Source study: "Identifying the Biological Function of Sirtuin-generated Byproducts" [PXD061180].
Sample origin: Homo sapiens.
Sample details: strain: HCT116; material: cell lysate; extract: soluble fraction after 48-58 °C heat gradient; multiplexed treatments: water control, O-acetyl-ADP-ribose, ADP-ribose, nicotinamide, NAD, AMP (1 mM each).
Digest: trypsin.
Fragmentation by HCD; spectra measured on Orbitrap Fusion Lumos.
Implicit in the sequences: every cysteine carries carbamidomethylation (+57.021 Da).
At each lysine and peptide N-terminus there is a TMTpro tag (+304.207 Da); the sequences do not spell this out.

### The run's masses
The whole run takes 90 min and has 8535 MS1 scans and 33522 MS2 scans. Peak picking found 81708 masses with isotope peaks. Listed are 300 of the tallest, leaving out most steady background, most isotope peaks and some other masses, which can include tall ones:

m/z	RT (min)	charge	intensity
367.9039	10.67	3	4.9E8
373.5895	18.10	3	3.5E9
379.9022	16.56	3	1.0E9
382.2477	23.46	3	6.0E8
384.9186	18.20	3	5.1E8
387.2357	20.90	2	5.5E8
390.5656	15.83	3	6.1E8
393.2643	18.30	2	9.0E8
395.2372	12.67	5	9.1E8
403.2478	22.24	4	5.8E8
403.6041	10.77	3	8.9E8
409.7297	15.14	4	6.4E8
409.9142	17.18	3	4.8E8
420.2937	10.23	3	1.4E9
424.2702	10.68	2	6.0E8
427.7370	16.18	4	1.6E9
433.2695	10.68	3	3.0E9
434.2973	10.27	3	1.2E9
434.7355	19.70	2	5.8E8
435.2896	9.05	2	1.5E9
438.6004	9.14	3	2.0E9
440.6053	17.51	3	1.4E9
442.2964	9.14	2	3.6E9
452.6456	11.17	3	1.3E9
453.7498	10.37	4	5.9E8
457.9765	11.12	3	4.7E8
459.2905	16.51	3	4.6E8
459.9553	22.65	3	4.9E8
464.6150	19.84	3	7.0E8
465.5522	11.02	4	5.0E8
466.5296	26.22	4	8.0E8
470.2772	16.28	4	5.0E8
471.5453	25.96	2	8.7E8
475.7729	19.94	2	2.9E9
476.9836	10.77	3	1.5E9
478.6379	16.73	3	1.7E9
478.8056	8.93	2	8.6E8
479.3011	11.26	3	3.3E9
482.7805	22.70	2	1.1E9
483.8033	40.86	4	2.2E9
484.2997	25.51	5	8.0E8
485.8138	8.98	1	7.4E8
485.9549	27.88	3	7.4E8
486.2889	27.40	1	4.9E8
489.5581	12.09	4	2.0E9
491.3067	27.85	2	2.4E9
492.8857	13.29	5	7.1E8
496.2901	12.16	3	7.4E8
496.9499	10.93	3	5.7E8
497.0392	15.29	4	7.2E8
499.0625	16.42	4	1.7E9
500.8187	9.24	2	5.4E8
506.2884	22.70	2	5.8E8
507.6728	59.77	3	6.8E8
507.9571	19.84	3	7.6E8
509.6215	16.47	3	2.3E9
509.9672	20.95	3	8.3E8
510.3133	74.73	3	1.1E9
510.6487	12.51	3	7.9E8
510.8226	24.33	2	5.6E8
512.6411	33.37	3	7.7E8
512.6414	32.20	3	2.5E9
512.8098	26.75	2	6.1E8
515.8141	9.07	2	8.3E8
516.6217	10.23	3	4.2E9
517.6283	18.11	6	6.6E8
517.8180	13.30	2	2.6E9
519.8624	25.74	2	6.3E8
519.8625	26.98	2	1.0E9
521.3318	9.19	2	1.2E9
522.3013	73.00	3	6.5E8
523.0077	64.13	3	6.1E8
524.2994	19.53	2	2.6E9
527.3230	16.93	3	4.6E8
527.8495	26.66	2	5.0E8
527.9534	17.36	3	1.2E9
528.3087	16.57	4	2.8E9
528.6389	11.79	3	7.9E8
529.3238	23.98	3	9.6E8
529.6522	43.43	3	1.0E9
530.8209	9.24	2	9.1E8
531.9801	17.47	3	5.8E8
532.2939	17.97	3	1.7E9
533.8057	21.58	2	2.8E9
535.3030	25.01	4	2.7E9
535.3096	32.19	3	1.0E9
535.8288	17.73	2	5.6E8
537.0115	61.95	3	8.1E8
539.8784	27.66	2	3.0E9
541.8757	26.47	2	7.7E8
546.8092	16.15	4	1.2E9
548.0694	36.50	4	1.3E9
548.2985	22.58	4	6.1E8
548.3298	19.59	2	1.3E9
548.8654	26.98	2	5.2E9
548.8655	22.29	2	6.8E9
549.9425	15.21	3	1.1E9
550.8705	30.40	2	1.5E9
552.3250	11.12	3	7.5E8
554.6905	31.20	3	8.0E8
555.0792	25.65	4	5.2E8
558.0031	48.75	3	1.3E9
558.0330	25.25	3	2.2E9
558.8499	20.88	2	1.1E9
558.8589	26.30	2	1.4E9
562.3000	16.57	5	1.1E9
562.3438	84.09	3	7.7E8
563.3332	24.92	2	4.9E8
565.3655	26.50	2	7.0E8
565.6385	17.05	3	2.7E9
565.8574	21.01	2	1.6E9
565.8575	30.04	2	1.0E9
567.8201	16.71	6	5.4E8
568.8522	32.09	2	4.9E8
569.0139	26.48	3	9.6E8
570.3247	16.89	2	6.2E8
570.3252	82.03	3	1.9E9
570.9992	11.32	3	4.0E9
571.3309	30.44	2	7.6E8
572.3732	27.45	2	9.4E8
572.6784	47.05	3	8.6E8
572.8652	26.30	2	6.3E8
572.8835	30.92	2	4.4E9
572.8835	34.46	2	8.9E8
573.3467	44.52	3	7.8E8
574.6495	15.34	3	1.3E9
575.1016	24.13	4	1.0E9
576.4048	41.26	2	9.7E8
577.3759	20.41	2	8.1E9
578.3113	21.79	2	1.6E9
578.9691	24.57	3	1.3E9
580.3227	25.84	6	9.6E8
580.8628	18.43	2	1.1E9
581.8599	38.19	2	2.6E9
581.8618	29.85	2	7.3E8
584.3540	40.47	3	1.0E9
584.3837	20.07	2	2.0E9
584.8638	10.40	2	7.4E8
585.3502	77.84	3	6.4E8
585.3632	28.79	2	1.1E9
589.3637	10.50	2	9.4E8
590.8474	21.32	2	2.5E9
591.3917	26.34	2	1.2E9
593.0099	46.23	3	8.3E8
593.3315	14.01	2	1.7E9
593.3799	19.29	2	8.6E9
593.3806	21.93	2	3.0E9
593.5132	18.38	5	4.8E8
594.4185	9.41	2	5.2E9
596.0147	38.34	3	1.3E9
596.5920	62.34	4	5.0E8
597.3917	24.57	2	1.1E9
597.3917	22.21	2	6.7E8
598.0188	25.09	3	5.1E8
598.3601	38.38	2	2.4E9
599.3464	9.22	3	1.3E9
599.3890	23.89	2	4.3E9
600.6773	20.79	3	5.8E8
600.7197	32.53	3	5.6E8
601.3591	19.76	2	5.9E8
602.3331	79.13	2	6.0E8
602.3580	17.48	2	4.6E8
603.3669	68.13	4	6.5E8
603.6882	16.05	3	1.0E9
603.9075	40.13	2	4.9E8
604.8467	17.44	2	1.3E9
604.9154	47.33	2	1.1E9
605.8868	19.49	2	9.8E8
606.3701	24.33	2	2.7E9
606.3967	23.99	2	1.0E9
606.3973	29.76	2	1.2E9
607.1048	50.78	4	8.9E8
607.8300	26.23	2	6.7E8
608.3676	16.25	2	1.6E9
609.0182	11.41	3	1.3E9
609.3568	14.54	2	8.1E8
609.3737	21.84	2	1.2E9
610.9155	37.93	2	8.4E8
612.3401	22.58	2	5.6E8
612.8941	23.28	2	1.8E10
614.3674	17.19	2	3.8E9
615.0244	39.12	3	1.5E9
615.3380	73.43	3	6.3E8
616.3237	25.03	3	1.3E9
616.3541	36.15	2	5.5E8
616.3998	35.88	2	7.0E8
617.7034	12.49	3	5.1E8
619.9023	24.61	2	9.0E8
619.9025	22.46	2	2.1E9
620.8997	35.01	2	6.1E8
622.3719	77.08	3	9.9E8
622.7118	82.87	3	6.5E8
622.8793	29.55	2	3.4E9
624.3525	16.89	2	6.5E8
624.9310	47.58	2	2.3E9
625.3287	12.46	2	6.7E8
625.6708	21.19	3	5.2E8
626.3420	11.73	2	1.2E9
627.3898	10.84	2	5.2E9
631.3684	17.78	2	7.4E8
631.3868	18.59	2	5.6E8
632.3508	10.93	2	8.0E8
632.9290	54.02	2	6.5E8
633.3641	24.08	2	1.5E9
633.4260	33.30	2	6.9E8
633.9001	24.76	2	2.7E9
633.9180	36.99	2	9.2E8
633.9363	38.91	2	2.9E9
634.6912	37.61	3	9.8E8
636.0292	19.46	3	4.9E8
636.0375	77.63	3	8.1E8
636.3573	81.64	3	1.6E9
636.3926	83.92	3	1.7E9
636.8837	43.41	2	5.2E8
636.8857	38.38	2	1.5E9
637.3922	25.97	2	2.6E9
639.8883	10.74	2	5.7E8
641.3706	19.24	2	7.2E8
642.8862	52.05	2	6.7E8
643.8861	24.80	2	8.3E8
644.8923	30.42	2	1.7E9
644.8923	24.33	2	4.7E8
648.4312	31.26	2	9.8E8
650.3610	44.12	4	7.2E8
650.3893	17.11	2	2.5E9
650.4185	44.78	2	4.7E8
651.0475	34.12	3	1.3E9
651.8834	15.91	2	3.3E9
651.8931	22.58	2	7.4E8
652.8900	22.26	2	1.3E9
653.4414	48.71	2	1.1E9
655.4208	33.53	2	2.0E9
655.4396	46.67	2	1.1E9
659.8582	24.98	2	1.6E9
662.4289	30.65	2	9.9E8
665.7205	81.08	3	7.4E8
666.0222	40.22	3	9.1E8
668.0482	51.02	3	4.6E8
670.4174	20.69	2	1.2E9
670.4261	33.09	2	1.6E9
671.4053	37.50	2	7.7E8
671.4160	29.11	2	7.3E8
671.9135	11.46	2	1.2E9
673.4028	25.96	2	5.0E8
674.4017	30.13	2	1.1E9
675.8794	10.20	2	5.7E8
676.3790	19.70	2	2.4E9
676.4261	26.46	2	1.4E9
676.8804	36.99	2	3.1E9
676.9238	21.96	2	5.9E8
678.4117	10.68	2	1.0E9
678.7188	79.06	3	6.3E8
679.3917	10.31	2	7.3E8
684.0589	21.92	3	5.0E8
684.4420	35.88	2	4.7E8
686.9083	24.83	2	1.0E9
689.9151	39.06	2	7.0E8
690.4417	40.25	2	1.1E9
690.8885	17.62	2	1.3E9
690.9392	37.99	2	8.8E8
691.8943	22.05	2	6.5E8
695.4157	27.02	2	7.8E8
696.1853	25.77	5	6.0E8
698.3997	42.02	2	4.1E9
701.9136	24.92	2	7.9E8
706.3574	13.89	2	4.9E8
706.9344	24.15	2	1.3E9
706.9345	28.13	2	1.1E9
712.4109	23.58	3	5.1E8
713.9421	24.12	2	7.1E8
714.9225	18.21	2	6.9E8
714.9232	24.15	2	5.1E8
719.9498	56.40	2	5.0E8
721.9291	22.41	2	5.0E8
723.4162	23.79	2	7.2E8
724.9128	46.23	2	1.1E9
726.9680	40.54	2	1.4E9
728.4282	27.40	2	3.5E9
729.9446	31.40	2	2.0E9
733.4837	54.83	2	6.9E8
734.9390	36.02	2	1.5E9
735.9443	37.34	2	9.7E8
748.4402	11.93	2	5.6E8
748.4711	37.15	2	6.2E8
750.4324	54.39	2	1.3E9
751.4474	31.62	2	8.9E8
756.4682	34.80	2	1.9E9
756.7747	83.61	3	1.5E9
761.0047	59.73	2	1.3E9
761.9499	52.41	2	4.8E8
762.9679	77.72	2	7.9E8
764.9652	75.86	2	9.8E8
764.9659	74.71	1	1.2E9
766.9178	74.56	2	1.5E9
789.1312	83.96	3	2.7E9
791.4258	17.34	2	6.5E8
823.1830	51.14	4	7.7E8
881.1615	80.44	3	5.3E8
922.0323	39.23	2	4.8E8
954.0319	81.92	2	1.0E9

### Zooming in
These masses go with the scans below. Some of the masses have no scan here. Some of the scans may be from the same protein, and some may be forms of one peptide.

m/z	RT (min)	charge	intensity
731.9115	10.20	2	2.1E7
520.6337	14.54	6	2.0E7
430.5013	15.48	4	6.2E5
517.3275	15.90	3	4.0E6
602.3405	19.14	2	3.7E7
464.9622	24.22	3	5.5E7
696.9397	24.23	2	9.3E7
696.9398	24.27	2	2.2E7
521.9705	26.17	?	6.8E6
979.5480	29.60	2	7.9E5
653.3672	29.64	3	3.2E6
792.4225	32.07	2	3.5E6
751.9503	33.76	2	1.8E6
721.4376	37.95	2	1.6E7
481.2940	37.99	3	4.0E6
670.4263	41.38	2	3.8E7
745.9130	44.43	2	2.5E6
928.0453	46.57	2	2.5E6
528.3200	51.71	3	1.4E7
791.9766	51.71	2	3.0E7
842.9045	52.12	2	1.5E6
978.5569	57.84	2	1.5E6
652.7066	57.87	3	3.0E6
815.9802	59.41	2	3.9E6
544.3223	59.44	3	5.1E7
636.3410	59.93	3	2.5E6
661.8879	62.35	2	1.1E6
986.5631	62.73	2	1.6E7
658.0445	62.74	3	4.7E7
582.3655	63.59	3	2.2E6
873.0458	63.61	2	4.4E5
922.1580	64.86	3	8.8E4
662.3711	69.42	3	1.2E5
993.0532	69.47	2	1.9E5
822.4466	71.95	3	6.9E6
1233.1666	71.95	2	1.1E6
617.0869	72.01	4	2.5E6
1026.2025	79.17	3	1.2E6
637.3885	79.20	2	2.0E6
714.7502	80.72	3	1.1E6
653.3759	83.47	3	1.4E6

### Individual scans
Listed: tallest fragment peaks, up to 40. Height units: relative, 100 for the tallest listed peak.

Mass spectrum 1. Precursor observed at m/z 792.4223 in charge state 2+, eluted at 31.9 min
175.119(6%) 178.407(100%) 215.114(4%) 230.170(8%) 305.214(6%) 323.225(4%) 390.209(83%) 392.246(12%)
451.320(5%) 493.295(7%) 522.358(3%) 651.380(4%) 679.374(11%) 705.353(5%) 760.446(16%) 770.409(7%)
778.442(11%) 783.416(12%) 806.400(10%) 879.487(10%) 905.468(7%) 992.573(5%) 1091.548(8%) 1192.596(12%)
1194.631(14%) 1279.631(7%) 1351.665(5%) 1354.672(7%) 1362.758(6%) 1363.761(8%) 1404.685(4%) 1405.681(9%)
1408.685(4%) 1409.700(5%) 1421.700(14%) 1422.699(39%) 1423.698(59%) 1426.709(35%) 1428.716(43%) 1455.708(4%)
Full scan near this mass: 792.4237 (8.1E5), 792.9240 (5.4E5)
Ions assigned: y1 (175.12), y4 (390.21), y7 (705.35), y8 (806.40), y9 (905.47), y10 (1091.55), y11 (1192.60), b1 (392.25), b2 (493.30), b3 (679.37), b4 (778.44), b5 (879.49), b6 (992.57), b8 (1194.63), y2-NH3 (215.11), a3 (651.38), prec-H2O^2 (783.42), intact tag (305.21)
Possible peptides:
1) STWVTLSDGTGR | secure, 99%
From: NudC domain-containing protein 1 (NUDCD1, Q96RS6)

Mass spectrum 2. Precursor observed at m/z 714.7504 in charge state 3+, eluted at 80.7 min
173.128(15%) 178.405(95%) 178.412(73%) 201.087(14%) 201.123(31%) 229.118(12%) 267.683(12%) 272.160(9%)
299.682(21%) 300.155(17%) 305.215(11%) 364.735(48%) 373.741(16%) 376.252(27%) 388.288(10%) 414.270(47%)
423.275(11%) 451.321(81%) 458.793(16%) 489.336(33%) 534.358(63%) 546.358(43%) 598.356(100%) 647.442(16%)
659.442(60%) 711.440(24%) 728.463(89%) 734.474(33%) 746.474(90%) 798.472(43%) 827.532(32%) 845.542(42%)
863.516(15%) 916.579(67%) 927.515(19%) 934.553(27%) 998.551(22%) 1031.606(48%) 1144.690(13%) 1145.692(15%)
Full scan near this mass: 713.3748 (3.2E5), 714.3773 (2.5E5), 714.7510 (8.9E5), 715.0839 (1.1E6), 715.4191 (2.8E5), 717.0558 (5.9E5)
Ions assigned: y1 (451.32), y2 (598.36), y2^2 (299.68), y3 (711.44), y4 (798.47), y5 (927.52), y6 (998.55), b1 (376.25), b2 (489.34), b3 (546.36), b4 (659.44), b5 (746.47), b6 (845.54), b7 (916.58), b8 (1031.61), b9 (1144.69), y2-CH4SO (534.36), y2-CH4SO^2 (267.68), y3-CH4SO (647.44), y4-CH4SO (734.47), y5-CH4SO (863.52), y6-CH4SO (934.55), b5-H2O (728.46), b6-H2O (827.53), int LS-CO (173.13), int AE (201.09), int LS (201.12), int DL (229.12), int ADL (300.16), intact tag (305.22), b9 M+1 (1145.69)
Possible peptides:
1) AIGLSVADLAESIM(ox)K | secure, 99%
From: L-lactate dehydrogenase A chain (LDHA, P00338)

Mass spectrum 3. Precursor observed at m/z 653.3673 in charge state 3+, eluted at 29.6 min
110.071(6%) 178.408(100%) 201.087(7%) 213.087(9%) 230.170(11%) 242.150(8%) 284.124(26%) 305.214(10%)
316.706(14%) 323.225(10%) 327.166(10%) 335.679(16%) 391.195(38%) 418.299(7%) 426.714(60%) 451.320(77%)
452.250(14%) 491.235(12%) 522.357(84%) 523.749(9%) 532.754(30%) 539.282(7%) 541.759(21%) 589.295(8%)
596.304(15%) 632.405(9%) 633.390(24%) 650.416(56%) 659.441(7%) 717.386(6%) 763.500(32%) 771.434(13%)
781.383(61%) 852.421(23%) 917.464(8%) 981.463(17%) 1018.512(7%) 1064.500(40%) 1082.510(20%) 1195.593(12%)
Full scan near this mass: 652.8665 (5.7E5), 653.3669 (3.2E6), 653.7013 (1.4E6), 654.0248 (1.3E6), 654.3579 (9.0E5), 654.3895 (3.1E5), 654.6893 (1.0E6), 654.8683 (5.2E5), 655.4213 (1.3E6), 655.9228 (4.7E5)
Ions assigned: y1 (451.32), y2 (522.36), y3 (650.42), y4 (763.50), b1 (452.25), b2 (539.28), b3 (596.30), b5 (781.38), b6 (852.42), b7 (981.46), b8 (1082.51), b9 (1195.59), y3-H2O (632.41), y3-NH3 (633.39), b5-CH4SO (717.39), b7-CH4SO (917.46), b8-CH4SO (1018.51), b8-H2O (1064.50), int AE (201.09), int LQ (242.15), intact tag (305.21)
Possible peptides:
1) M(ox)SGGQAETLLQAK | secure, 99%
From: Tyrosine-protein phosphatase non-receptor type 6 (PTPN6, P29350)

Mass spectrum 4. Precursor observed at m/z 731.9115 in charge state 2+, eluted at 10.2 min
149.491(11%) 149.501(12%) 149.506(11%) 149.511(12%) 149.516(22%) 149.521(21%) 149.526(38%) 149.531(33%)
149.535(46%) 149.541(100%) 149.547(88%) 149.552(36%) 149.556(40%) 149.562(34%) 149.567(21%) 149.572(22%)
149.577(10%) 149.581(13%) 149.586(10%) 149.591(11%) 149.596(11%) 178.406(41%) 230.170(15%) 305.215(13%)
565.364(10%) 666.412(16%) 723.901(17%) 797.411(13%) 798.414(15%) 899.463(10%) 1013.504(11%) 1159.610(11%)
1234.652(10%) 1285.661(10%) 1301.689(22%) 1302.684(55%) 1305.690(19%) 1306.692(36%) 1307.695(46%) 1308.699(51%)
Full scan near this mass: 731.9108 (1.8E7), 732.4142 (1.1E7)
Ions assigned: no assignments
Possible peptides: no peptide assigned

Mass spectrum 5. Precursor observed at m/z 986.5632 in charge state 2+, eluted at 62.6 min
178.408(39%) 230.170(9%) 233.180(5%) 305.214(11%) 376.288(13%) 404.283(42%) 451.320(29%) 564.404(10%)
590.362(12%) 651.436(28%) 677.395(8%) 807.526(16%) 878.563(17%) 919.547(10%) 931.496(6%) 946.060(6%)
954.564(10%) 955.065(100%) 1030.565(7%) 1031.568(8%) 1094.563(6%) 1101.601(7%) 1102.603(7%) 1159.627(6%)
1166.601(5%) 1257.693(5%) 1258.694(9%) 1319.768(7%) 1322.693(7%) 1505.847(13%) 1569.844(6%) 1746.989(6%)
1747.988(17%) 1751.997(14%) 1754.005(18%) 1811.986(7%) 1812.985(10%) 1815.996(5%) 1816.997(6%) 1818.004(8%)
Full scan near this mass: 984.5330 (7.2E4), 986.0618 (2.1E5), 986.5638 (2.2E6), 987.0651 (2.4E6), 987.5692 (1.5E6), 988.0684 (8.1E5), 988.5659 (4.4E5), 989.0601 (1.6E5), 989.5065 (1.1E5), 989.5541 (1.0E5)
Ions assigned: y1 (451.32), y2 (564.40), y3 (651.44), y5 (807.53), y6 (878.56), b1 (404.28), b2 (590.36), b3 (677.40), b7 (1094.56), b6-CH4SO (931.50), b7-CH4SO (1030.57), b8-CH4SO (1101.60), b10-CH4SO (1257.69), a1 (376.29), prec-CH4SO^2 (954.56), intact tag (305.21), b7-CH4SO M+1 (1031.57), b8-CH4SO M+1 (1102.60)
Possible peptides:
1) VWSGM(ox)NVAGVSLK | secure, 99%
From: L-lactate dehydrogenase A chain (LDHA, P00338)

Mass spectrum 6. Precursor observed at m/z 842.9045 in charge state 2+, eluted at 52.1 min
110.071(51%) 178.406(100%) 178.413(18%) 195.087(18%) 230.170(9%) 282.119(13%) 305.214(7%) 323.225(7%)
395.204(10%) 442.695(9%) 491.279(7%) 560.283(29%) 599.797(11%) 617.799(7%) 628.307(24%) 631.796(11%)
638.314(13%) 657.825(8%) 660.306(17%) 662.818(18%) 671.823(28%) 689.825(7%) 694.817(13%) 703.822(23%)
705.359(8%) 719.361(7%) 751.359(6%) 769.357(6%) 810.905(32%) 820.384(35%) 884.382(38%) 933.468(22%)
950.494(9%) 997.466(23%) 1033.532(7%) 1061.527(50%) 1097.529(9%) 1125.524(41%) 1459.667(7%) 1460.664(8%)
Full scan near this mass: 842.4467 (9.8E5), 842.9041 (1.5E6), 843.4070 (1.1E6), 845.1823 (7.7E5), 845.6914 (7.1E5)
Ions assigned: y5 (560.28), b2 (491.28), b3 (638.31), b4 (769.36), b5 (884.38), b6 (997.47), b7 (1125.52), b8^2 (631.80), b9^2 (660.31), b10^2 (703.82), b4-CH4SO (705.36), b5-CH4SO (820.38), b6-CH4SO (933.47), b7-CH4SO (1061.53), b10-H2O^2 (694.82), b11-H2O^2 (751.36), a7 (1097.53), prec-CH4SO^2 (810.91), int HGS (282.12), int HGSL (395.20), immonium H (110.07), intact tag (305.21)
Possible peptides:
1) GEM(ox)MDLQHGSLF | secure, 98%
From: L-lactate dehydrogenase A chain (LDHA, P00338) (or a close relative)

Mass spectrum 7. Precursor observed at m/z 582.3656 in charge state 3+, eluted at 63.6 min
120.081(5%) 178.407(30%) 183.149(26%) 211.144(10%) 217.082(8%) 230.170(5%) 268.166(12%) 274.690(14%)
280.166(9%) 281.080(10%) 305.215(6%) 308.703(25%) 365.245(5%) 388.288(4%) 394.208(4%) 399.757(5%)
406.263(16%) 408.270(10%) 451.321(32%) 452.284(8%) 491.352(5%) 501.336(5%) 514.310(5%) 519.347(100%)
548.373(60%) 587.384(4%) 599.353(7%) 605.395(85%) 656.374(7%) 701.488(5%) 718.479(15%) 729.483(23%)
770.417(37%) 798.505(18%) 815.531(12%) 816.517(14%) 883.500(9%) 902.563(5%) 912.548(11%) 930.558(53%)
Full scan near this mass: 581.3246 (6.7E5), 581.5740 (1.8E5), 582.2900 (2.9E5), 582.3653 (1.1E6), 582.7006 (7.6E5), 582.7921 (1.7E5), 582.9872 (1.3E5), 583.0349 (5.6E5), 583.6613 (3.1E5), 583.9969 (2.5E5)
Ions assigned: y1 (451.32), y2 (548.37), y2^2 (274.69), y3 (605.40), y4 (718.48), y5 (815.53), y5^2 (408.27), b1 (406.26), b2 (519.35), b4 (729.48), b5 (816.52), b6 (930.56), y3-H2O (587.38), y5-NH3^2 (399.76), b2-H2O (501.34), b5-H2O (798.51), b6-H2O (912.55), a2 (491.35), a4 (701.49), a6 (902.56), int IP-CO (183.15), int IP (211.14), int PLG (268.17), intact tag (305.22)
Possible peptides:
1) TIPISNPLGPK | secure, 99%
From: Protein Aster-A (GRAMD1A, Q96CP6)

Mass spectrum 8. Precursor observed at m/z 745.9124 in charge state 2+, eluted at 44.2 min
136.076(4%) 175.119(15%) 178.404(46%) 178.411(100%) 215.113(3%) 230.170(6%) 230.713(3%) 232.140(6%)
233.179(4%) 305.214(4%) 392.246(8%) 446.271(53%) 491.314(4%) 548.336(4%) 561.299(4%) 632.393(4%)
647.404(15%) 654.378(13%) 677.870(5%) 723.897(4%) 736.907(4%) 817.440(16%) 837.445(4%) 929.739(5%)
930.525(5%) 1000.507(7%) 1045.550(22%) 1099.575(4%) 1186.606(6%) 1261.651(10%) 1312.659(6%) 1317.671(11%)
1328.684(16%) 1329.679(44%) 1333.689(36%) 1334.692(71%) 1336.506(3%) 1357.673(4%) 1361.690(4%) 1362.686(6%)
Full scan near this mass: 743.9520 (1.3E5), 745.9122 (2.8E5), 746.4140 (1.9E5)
Ions assigned: y1 (175.12), y2 (232.14), y4 (446.27), y5 (561.30), y7 (837.45), y8 (1000.51), y9 (1099.58), b1 (392.25), b2 (491.31), b3 (654.38), b4 (817.44), b5 (930.53), b6 (1045.55), y2-NH3 (215.11), prec-H2O^2 (736.91), immonium Y (136.08), intact tag (305.21)
Possible peptides:
1) SVYYIDTLGR | secure, 99%
From: NudC domain-containing protein 1 (NUDCD1, Q96RS6)

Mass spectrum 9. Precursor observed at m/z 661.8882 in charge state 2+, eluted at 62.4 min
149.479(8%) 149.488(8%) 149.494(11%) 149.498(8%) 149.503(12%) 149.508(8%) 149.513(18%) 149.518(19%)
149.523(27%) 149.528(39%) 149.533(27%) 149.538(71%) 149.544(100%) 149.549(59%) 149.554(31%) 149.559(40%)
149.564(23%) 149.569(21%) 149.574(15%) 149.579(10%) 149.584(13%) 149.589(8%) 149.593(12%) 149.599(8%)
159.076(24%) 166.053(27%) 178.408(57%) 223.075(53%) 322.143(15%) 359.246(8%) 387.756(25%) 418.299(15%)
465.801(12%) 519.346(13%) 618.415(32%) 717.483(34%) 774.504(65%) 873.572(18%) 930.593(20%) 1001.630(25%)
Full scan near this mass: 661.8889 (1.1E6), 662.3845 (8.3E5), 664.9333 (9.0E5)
Ions assigned: y1 (166.05), y2 (223.08), y3 (322.14), b1 (418.30), b2 (519.35), b3 (618.42), b4 (717.48), b5 (774.50), b6 (873.57), b7 (930.59), b8 (1001.63), y2-CH4SO (159.08)
Possible peptides:
1) ITVVGVGAVGM(ox) | secure, 99%
From: L-lactate dehydrogenase A chain (LDHA, P00338)

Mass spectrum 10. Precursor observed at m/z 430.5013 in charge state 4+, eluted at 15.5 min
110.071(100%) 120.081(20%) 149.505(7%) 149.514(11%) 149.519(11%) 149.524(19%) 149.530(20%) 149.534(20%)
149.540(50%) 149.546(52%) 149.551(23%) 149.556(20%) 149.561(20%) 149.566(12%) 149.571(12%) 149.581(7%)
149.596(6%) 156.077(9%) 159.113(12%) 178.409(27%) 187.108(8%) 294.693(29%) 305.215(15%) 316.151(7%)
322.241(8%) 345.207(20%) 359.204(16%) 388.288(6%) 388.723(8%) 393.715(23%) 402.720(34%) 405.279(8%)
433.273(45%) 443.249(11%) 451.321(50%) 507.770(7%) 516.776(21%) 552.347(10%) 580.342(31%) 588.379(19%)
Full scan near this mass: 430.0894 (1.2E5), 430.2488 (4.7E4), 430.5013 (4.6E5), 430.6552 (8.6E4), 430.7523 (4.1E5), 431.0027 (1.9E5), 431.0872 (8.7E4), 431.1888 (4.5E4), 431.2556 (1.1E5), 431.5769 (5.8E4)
Ions assigned: y1 (451.32), y2 (588.38), y2^2 (294.69), b1 (433.27), b2 (580.34), b3^2 (359.20), b4^2 (402.72), b6^2 (516.78), b4-H2O^2 (393.72), b5-H2O^2 (443.25), b6-H2O^2 (507.77), a1 (405.28), a2 (552.35), int SV-CO (159.11), int SV (187.11), int SVE (316.15), immonium H (110.07), immonium F (120.08), intact tag (305.22)
Possible peptides:
1) QFHSVEVHK | secure, 99%
From: Protein Aster-A (GRAMD1A, Q96CP6)

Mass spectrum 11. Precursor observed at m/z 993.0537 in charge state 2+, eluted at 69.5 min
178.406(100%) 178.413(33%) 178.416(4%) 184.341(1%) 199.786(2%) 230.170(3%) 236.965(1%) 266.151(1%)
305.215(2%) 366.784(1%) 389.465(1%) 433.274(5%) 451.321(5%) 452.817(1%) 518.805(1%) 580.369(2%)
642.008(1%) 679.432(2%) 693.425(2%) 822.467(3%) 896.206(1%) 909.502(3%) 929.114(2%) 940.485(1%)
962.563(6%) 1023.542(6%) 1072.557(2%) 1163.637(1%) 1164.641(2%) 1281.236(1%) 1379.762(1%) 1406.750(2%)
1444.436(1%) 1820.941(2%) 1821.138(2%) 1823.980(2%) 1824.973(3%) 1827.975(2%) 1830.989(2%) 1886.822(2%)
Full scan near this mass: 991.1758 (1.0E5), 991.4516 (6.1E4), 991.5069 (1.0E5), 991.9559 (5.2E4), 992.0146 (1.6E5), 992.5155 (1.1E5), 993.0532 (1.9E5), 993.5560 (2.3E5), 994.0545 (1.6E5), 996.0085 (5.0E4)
Ions assigned: y1 (451.32), y2 (580.37), y3 (679.43), y5 (962.56), y7 (1163.64), b1 (433.27), b3 (693.43), b4 (822.47), b5 (909.50), b6 (1023.54), intact tag (305.22)
Possible peptides:
1) QFLESNPWVEK | secure, 99%
From: Cystathionine gamma-lyase (CTH, P32929)

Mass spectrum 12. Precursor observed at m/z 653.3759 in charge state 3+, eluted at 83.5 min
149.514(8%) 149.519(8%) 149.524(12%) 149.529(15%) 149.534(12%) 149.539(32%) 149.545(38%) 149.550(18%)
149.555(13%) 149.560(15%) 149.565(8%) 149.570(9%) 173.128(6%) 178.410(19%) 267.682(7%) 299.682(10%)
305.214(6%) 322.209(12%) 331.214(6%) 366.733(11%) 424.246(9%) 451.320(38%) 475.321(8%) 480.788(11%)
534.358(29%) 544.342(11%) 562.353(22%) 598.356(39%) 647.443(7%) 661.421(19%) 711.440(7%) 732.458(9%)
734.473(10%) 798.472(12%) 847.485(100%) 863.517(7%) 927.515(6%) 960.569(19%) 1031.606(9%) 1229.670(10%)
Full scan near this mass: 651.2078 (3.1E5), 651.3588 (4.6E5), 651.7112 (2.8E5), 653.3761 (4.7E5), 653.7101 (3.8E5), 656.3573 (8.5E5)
Relative to scan 2, the neutral mass is about 184.12 Da lighter. The peaks in common include that scan's y1, y2, y2^2, y3, y4 and y5. Moved by the same mass: scan 2's b4 to 475.32 (b2 here), b5 to 562.35 (b3 here), b6 to 661.42 (b4 here), b7 to 732.46 (b5 here), b8 to 847.49 (b6 here).
Ions assigned: y1 (451.32), y2 (598.36), y2^2 (299.68), y3 (711.44), y4 (798.47), y5 (927.52), b2 (475.32), b3 (562.35), b4 (661.42), b5 (732.46), b6 (847.49), b7 (960.57), b8 (1031.61), y2-CH4SO^2 (267.68), y3-CH4SO (647.44), y4-CH4SO (734.47), y5-CH4SO (863.52), b3-H2O (544.34), b10-H2O (1229.67), a3 (534.36), intact tag (305.21)
Possible peptides:
1) GLSVADLAESIM(ox)K | secure, 99%
From: L-lactate dehydrogenase A chain (LDHA, P00338)

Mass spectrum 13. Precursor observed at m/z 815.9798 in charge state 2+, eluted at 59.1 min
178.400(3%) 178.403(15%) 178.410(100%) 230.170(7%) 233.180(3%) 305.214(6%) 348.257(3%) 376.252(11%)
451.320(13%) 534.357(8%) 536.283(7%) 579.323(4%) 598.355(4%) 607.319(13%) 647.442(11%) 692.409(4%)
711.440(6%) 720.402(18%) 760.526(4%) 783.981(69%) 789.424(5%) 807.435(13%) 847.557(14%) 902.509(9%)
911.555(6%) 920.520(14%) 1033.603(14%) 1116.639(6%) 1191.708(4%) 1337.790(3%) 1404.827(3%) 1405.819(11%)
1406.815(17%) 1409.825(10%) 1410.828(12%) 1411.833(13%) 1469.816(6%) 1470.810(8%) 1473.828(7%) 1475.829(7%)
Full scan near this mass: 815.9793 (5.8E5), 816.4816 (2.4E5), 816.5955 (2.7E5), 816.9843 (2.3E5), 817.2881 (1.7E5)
Ions assigned: y1 (451.32), y2 (598.36), y3 (711.44), y5 (911.56), b1 (376.25), b2 (536.28), b3 (607.32), b4 (720.40), b5 (807.44), b6 (920.52), b7 (1033.60), y2-CH4SO (534.36), y3-CH4SO (647.44), y4-CH4SO (760.53), y5-CH4SO (847.56), y8-CH4SO (1191.71), b5-H2O (789.42), b6-H2O (902.51), b8-CH4SO (1116.64), a1 (348.26), a3 (579.32), a4 (692.41), prec-CH4SO^2 (783.98), intact tag (305.21)
Possible peptides:
1) ACAISILM(ox)K | secure, 99%
From: L-lactate dehydrogenase A chain (LDHA, P00338)

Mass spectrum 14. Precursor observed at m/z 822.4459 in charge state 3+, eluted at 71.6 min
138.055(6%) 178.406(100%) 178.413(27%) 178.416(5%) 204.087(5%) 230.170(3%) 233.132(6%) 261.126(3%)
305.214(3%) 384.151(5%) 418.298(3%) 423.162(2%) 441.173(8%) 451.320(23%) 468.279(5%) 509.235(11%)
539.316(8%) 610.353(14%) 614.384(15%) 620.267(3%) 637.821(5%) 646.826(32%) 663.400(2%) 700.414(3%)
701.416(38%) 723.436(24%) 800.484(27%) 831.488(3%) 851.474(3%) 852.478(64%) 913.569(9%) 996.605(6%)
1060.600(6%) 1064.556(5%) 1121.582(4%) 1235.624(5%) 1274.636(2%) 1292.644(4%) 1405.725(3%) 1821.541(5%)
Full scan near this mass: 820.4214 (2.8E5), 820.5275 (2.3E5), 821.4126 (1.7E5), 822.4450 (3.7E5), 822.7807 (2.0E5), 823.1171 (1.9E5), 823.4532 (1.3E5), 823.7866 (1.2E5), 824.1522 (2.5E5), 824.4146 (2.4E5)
Ions assigned: y1 (451.32), y2 (614.38), y3 (701.42), y4 (800.48), y5 (913.57), y6 (1060.60), b1 (468.28), b2 (539.32), b3 (610.35), b4 (723.44), b5 (852.48), b7 (1064.56), b8 (1121.58), b9 (1235.62), b10 (1292.64), b11 (1405.73), y6-CH4SO (996.61), b10-H2O (1274.64), int LM(ox)-CO (233.13), int LM(ox) (261.13), int PDGN (384.15), int PDGNG (441.17), intact tag (305.21)
Possible peptides:
1) YAAIEPDGNGLM(ox)IVSYK | secure, 99%
From: NudC domain-containing protein 1 (NUDCD1, Q96RS6)

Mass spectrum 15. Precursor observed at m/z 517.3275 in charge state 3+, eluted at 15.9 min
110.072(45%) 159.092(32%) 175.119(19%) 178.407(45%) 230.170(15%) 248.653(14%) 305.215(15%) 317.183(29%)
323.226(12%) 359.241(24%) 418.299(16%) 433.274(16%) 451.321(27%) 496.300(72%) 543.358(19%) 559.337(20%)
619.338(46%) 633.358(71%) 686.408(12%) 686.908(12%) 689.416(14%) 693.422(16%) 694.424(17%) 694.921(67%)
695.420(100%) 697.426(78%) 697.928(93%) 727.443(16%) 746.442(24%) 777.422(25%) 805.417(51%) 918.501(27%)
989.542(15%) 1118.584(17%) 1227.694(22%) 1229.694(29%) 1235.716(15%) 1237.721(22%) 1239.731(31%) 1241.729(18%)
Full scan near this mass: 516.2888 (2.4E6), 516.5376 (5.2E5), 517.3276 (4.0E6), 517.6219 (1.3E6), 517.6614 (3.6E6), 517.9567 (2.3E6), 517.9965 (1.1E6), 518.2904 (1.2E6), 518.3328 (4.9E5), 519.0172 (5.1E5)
Ions assigned: y1 (451.32), y3 (693.42), b2-NH3 (543.36), b4-NH3 (727.44), intact tag (305.22)
Possible peptides:
1) RVPSINQK | probable, 90%
From: X-linked retinitis pigmentosa GTPase regulator (RPGR, Q92834)

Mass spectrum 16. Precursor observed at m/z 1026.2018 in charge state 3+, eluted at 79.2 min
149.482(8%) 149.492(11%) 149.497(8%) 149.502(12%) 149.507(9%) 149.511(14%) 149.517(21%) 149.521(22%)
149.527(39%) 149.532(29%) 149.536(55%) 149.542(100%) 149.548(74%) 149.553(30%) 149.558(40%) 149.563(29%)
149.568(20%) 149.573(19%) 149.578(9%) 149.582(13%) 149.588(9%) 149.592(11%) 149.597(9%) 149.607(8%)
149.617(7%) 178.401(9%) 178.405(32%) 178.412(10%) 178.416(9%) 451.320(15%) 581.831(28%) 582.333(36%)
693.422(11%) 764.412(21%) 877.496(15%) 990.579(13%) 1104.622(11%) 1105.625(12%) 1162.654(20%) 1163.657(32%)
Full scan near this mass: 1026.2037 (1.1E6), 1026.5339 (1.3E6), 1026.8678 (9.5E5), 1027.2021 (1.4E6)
Ions assigned: y1 (451.32), y3 (693.42), y7 (1162.65), y7^2 (581.83), b5 (764.41), b6 (877.50), b7 (990.58), b8 (1104.62), y7^2 M+1 (582.33), b8 M+1 (1105.63)
Possible peptides:
1) LGSSDILNYSGNLM(ox)EPPFQNQK | probable, 90%
From: Thioredoxin domain-containing protein 9 (TXNDC9, O14530)

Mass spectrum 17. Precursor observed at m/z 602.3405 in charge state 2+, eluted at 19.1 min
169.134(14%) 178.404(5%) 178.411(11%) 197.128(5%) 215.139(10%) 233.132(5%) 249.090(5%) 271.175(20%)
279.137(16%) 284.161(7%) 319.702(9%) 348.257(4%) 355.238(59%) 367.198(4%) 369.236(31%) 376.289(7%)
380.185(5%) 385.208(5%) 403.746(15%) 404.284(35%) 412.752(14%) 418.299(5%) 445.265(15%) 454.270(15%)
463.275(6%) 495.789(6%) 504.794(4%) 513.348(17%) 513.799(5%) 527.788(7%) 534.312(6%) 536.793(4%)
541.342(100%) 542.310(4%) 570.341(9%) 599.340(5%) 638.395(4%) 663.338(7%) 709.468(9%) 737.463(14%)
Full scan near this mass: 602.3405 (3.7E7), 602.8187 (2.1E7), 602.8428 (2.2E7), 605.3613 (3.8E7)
Ions assigned: y2 (279.14), y3 (380.19), y6 (663.34), b1 (404.28), b2 (541.34), b3 (638.40), b4 (737.46), b4^2 (369.24), b5^2 (412.75), b6^2 (463.28), b7^2 (536.79), y2-CH4SO (215.14), y6-CH4SO (599.34), b5-H2O^2 (403.75), b6-H2O^2 (454.27), b7-H2O^2 (527.79), a1 (376.29), a2 (513.35), a4 (709.47), prec-CH4SO^2 (570.34), int PV-CO (169.13), int PV (197.13), int TM(ox) (249.09), int PVS (284.16), int PVST (385.21)
Possible peptides:
1) VHPVSTM(ox)I | secure, 99%
From: L-lactate dehydrogenase A chain (LDHA, P00338)

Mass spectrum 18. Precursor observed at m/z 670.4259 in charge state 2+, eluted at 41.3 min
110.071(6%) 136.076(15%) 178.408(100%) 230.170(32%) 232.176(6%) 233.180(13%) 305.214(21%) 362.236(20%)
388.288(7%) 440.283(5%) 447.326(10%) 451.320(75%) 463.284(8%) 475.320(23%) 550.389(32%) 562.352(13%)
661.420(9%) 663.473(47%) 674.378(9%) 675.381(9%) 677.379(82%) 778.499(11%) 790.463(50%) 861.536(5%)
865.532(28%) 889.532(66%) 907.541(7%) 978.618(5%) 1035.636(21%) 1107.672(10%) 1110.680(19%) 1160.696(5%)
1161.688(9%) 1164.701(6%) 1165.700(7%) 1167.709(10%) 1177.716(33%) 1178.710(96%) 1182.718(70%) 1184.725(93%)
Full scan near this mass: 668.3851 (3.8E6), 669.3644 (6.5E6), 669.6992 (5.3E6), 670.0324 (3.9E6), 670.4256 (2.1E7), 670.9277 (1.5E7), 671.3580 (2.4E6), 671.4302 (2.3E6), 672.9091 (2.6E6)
Ions assigned: y1 (451.32), y2 (550.39), y3 (663.47), y4 (778.50), y5 (865.53), y6 (978.62), b1 (362.24), b2 (475.32), b3 (562.35), b4 (677.38), b5 (790.46), b6 (889.53), a2 (447.33), a6 (861.54), prec-H2O^2 (661.42), intact tag (305.21)
Possible peptides:
1) GISDLVK | secure, 99%
From: L-lactate dehydrogenase A chain (LDHA, P00338)

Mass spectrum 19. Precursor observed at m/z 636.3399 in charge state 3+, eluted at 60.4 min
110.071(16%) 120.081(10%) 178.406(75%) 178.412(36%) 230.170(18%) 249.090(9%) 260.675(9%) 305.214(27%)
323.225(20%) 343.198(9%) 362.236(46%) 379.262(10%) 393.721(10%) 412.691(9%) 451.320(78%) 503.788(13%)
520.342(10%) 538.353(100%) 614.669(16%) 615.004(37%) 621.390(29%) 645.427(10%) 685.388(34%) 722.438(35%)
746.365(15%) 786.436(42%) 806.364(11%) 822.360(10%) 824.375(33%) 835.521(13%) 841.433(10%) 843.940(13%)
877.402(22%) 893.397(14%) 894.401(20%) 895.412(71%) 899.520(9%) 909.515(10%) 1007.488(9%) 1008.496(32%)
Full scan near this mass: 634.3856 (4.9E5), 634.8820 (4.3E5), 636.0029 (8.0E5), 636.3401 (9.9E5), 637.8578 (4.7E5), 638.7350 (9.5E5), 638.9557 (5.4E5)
Ions assigned: y1 (451.32), y2 (538.35), y3 (685.39), y3^2 (343.20), y4 (786.44), y4^2 (393.72), y5 (899.52), b1 (362.24), b4 (824.38), b5 (895.41), b6 (1008.50), y2-H2O (520.34), y2-H2O^2 (260.68), y3-CH4SO (621.39), y4-CH4SO (722.44), y5-CH4SO (835.52), b4-H2O (806.36), b5-H2O (877.40), int TM(ox) (249.09), intact tag (305.21)
Possible peptides:
1) GW(diox)DEALLTM(ox)SK | probable, 85%
From: Peptidyl-prolyl cis-trans isomerase FKBP3 (FKBP3, Q00688)

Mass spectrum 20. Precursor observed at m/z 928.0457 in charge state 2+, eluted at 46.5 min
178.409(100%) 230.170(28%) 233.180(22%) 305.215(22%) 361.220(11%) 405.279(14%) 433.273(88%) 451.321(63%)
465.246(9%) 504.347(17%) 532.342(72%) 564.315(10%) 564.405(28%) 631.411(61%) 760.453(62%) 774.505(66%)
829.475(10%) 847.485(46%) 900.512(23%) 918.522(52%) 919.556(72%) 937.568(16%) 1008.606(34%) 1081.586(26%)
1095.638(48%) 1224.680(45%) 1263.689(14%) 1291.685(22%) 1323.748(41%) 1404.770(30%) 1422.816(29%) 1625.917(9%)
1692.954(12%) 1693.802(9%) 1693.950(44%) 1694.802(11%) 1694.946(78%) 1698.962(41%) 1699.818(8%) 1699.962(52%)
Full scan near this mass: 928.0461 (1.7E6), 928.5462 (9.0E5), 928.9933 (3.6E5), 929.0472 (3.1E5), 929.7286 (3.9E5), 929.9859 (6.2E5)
Ions assigned: y1 (451.32), y2 (564.41), y4 (774.51), y5 (937.57), y6 (1008.61), y7 (1095.64), y8 (1224.68), y9 (1323.75), y10 (1422.82), b1 (433.27), b2 (532.34), b3 (631.41), b4 (760.45), b5 (847.49), b6 (918.52), b7 (1081.59), b9 (1291.69), b10 (1404.77), y5-H2O (919.56), b5-H2O (829.48), b6-H2O (900.51), a1 (405.28), a2 (504.35), a9 (1263.69), intact tag (305.22)
Possible peptides:
1) QVVESAYE(-h2o)VIK | probable, 90%
From: L-lactate dehydrogenase A chain (LDHA, P00338)

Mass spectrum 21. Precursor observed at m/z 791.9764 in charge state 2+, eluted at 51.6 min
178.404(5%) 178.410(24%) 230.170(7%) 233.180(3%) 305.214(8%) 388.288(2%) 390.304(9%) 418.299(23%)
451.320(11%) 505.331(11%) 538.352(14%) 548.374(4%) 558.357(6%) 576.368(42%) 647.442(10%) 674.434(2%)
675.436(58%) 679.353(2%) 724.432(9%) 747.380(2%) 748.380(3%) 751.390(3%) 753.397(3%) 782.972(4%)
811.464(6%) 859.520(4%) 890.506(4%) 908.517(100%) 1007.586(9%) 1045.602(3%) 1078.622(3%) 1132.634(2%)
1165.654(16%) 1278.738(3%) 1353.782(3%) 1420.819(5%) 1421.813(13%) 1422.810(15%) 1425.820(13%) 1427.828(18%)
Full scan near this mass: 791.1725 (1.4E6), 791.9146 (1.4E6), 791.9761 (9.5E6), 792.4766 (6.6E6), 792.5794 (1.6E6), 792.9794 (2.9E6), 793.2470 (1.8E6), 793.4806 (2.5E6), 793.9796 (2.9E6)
Ions assigned: y1 (451.32), y2 (538.35), y3 (724.43), y4 (811.46), y5 (908.52), y6 (1007.59), y7 (1078.62), y8 (1165.65), b1 (418.30), b2 (505.33), b3 (576.37), b4 (675.44), b6 (859.52), b7 (1045.60), b8 (1132.63), y5-H2O (890.51), b3-H2O (558.36), a1 (390.30), a3 (548.37), a4 (647.44), prec-H2O^2 (782.97), intact tag (305.21)
Possible peptides:
1) ISAVPSWSK | secure, 99%
From: Serine/threonine-protein phosphatase 2A activator (PTPA, Q15257)

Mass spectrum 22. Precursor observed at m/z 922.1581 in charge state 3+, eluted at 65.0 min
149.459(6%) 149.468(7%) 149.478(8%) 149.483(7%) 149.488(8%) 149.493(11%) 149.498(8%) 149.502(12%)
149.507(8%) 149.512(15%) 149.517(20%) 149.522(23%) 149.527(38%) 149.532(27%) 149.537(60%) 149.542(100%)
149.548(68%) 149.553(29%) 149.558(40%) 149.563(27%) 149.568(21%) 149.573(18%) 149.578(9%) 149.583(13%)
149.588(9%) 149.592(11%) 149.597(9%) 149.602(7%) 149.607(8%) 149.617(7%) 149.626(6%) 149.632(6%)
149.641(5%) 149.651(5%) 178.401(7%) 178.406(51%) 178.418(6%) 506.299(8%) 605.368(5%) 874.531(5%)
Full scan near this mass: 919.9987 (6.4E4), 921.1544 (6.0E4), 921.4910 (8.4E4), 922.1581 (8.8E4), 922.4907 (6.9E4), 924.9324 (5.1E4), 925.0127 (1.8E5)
Ions assigned: b7 (874.53), b8^2 (506.30), b10^2 (605.37)
Possible peptides:
1) LGVGAATHVVIYDASDQGLYSAPR | uncertain, 60%
From: Isoform 2 of 3-mercaptopyruvate sulfurtransferase (MPST, P25325-2) (or a close relative), if the peptide is right

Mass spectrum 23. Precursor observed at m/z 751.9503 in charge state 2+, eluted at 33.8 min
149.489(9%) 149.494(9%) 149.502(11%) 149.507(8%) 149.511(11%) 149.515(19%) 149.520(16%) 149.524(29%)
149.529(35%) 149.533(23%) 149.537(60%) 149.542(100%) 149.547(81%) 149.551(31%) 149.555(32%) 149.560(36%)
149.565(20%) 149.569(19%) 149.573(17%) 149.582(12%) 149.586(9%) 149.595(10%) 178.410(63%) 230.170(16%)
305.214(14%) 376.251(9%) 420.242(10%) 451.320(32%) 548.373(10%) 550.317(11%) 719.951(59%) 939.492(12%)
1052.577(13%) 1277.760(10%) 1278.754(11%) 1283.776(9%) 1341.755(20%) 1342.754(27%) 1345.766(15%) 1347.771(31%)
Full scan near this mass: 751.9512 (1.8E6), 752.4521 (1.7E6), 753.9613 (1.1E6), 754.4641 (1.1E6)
Ions assigned: y1 (451.32), b1 (376.25), b7 (1052.58), a3 (548.37), prec-CH4SO^2 (719.95), intact tag (305.21)
Possible peptides:
1) ATVM(ox)VMVK | favoured, 65%
2) ATVMVM(ox)VK | outside chance, 25%
From: Renin receptor (ATP6AP2, O75787)

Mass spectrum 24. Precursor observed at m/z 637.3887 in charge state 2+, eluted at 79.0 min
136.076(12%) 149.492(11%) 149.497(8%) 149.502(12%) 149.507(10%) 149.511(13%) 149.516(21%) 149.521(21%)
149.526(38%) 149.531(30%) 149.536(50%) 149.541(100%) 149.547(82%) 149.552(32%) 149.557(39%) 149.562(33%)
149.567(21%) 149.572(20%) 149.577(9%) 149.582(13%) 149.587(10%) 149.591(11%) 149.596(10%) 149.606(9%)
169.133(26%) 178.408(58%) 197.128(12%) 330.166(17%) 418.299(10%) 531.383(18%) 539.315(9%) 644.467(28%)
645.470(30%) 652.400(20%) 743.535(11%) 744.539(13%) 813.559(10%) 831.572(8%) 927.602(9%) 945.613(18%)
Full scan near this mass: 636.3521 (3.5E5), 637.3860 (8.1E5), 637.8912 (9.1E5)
Ions assigned: y3 (330.17), b1 (418.30), b2 (531.38), b3 (644.47), b4 (743.54)
Possible peptides:
1) LLIVSNPVD | uncertain, 55%
From: L-lactate dehydrogenase A chain (LDHA, P00338) (or a close relative), if the peptide is right

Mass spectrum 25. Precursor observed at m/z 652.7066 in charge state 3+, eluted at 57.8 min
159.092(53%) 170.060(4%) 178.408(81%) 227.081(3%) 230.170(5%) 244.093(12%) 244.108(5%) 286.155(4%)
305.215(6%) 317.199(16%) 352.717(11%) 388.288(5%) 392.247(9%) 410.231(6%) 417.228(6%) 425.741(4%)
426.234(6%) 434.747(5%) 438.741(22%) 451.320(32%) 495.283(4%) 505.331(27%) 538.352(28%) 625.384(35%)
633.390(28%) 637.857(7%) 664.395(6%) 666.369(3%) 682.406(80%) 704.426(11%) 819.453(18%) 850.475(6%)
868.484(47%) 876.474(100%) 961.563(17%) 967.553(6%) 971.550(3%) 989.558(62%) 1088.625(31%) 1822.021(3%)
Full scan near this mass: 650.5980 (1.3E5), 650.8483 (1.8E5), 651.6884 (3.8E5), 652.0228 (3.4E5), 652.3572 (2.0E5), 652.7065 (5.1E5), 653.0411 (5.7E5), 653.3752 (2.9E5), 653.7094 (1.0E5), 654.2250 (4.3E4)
Ions assigned: y1 (451.32), y2 (538.35), y3 (625.38), y4 (682.41), y5 (868.48), y5^2 (434.75), y6 (967.55), b1 (392.25), b2 (505.33), b3 (633.39), b4 (704.43), b5 (819.45), b6 (876.47), b7 (989.56), b8 (1088.63), y4-H2O (664.40), y5-H2O (850.48), y5-H2O^2 (425.74), y5-NH3^2 (426.23), b7-H2O (971.55), a7 (961.56), int ADG (244.09), int WG (244.11), int VW (286.16), immonium W (159.09), intact tag (305.22)
Possible peptides:
1) SIQADGLVWGSSK | secure, 99%
From: Elongation factor 1-beta (EEF1B2, P24534)

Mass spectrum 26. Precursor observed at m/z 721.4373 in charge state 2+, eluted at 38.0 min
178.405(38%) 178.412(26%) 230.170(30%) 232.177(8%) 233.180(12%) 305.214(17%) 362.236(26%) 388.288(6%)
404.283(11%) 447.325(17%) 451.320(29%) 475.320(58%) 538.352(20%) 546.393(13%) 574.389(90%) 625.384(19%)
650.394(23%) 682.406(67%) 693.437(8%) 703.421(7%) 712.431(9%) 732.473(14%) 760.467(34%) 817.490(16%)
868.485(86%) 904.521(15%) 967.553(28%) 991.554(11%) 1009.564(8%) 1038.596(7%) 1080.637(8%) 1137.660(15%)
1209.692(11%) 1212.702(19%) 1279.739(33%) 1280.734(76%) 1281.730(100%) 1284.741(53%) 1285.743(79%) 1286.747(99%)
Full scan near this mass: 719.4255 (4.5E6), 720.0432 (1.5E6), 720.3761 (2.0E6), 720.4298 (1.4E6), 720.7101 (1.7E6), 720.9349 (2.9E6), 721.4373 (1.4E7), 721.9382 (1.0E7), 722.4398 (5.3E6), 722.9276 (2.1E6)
Compared with scan 25, the neutral mass is about 514.24 Da lighter. Shared peaks include that scan's y1, y2, y3, y4, y5 and y6. Moved by the same mass: that scan's b6 to 362.24 (b1 here), b7 to 475.32 (b2 here), b8 to 574.39 (b3 here).
Ions assigned: y1 (451.32), y2 (538.35), y3 (625.38), y4 (682.41), y5 (868.49), y6 (967.55), y7 (1080.64), b1 (362.24), b2 (475.32), b3 (574.39), b4 (760.47), b5 (817.49), b6 (904.52), b7 (991.55), a2 (447.33), a3 (546.39), a4 (732.47), prec-H2O^2 (712.43), intact tag (305.21)
Possible peptides:
1) GLVWGSSK | secure, 99%
From: Elongation factor 1-beta (EEF1B2, P24534)

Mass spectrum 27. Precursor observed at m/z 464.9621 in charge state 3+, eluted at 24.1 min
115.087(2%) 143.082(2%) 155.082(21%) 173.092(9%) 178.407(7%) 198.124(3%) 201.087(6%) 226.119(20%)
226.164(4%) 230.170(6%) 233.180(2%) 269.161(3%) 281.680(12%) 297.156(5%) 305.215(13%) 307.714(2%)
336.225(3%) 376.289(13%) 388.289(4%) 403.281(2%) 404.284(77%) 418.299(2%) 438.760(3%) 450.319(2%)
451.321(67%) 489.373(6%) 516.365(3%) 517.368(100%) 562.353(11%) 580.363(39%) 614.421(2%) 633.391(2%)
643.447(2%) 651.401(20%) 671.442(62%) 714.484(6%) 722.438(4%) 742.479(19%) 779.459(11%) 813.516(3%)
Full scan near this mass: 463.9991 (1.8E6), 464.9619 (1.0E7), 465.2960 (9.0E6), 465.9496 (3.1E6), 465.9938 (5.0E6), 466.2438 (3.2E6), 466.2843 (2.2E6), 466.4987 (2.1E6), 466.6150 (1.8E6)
Ions assigned: y1 (451.32), y1^2 (226.16), y2 (580.36), y3 (651.40), y4 (722.44), y5 (779.46), y6^2 (438.76), b1 (404.28), b2 (517.37), b3 (614.42), b4 (671.44), b5 (742.48), b6 (813.52), y2-H2O (562.35), y2-H2O^2 (281.68), y3-H2O (633.39), a1 (376.29), a2 (489.37), a4 (643.45), a5 (714.48), int AA-CO (115.09), int AA (143.08), int PG (155.08), int AE-CO (173.09), int AE (201.09), int PGA (226.12), int PGAA (297.16), intact tag (305.22)
Possible peptides:
1) VIPGAAEK | secure, 99%
From: Septin-2 (SEPTIN2, Q15019)

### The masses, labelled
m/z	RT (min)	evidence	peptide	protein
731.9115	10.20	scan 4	not assigned	-
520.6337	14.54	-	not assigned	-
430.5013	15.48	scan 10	QFHSVEVHK	GRAMD1A
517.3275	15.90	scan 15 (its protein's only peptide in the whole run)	RVPSINQK	RPGR (rests on one peptide)
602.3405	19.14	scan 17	VHPVSTM(ox)I	LDHA
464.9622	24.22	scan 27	VIPGAAEK	SEPTIN2
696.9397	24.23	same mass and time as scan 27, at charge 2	VIPGAAEK	SEPTIN2
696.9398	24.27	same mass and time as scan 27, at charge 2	VIPGAAEK	SEPTIN2
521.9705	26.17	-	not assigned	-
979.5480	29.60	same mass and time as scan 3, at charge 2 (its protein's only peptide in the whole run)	M(ox)SGGQAETLLQAK	PTPN6 (rests on one peptide)
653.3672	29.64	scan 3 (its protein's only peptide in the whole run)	M(ox)SGGQAETLLQAK	PTPN6 (rests on one peptide)
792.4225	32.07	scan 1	STWVTLSDGTGR	NUDCD1
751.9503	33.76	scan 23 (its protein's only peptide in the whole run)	ATVM(ox)VMVK (site uncertain)	ATP6AP2 (rests on one peptide)
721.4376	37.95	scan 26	GLVWGSSK	EEF1B2
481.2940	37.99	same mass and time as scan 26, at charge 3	GLVWGSSK	EEF1B2
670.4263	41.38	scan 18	GISDLVK	LDHA
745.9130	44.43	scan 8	SVYYIDTLGR	NUDCD1
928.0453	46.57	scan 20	QVVESAYE(-h2o)VIK	LDHA
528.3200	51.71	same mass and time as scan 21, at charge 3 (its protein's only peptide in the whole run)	ISAVPSWSK	PTPA (rests on one peptide)
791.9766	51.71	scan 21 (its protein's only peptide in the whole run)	ISAVPSWSK	PTPA (rests on one peptide)
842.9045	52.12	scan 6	GEM(ox)MDLQHGSLF	LDHA (or a close relative)
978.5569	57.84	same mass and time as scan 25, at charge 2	SIQADGLVWGSSK	EEF1B2
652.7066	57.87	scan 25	SIQADGLVWGSSK	EEF1B2
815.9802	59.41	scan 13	ACAISILM(ox)K	LDHA
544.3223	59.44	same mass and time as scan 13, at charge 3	ACAISILM(ox)K	LDHA
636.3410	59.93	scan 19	GW(diox)DEALLTM(ox)SK	FKBP3
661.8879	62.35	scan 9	ITVVGVGAVGM(ox)	LDHA
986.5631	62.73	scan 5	VWSGM(ox)NVAGVSLK	LDHA
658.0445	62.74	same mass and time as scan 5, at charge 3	VWSGM(ox)NVAGVSLK	LDHA
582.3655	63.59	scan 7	TIPISNPLGPK	GRAMD1A
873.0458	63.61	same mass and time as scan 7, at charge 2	TIPISNPLGPK	GRAMD1A
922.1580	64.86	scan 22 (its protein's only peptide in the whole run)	LGVGAATHVVIYDASDQGLYSAPR (uncertain)	MPST (or a close relative), if the peptide is right (rests on one peptide)
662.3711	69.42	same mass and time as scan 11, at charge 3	QFLESNPWVEK	CTH
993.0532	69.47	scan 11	QFLESNPWVEK	CTH
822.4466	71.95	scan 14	YAAIEPDGNGLM(ox)IVSYK	NUDCD1
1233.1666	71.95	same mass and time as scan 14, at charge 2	YAAIEPDGNGLM(ox)IVSYK	NUDCD1
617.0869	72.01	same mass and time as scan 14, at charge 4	YAAIEPDGNGLM(ox)IVSYK	NUDCD1
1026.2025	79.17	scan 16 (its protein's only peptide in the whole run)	LGSSDILNYSGNLM(ox)EPPFQNQK	TXNDC9 (rests on one peptide)
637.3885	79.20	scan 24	LLIVSNPVD (uncertain)	LDHA (or a close relative), if the peptide is right
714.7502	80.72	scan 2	AIGLSVADLAESIM(ox)K	LDHA
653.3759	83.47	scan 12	GLSVADLAESIM(ox)K	LDHA

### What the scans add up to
- Scans 1, 8 and 14: 3 peptides of NudC domain-containing protein 1 (NUDCD1, Q96RS6). These scans cover residues 74-83, 124-135 and 234-250 of its 583 residues.
- Scans 2, 5, 6, 9, 12, 13, 17, 18 and 20: 9 peptides of L-lactate dehydrogenase A chain (LDHA, P00338). These scans cover residues 23-42, 60-71, 200-212, 233-243, 251-265, 270-277 and 299-305 of its 332 residues. 1 of the peptides could also come from a close relative. Scan 24 may belong here too.
- Scans 7 and 10: 2 peptides of Protein Aster-A (GRAMD1A, Q96CP6). These scans cover residues 426-436 and 672-680 of its 724 residues.
- Scans 25 and 26: 2 peptides of Elongation factor 1-beta (EEF1B2, P24534). These scans cover residues 164-176 of its 225 residues.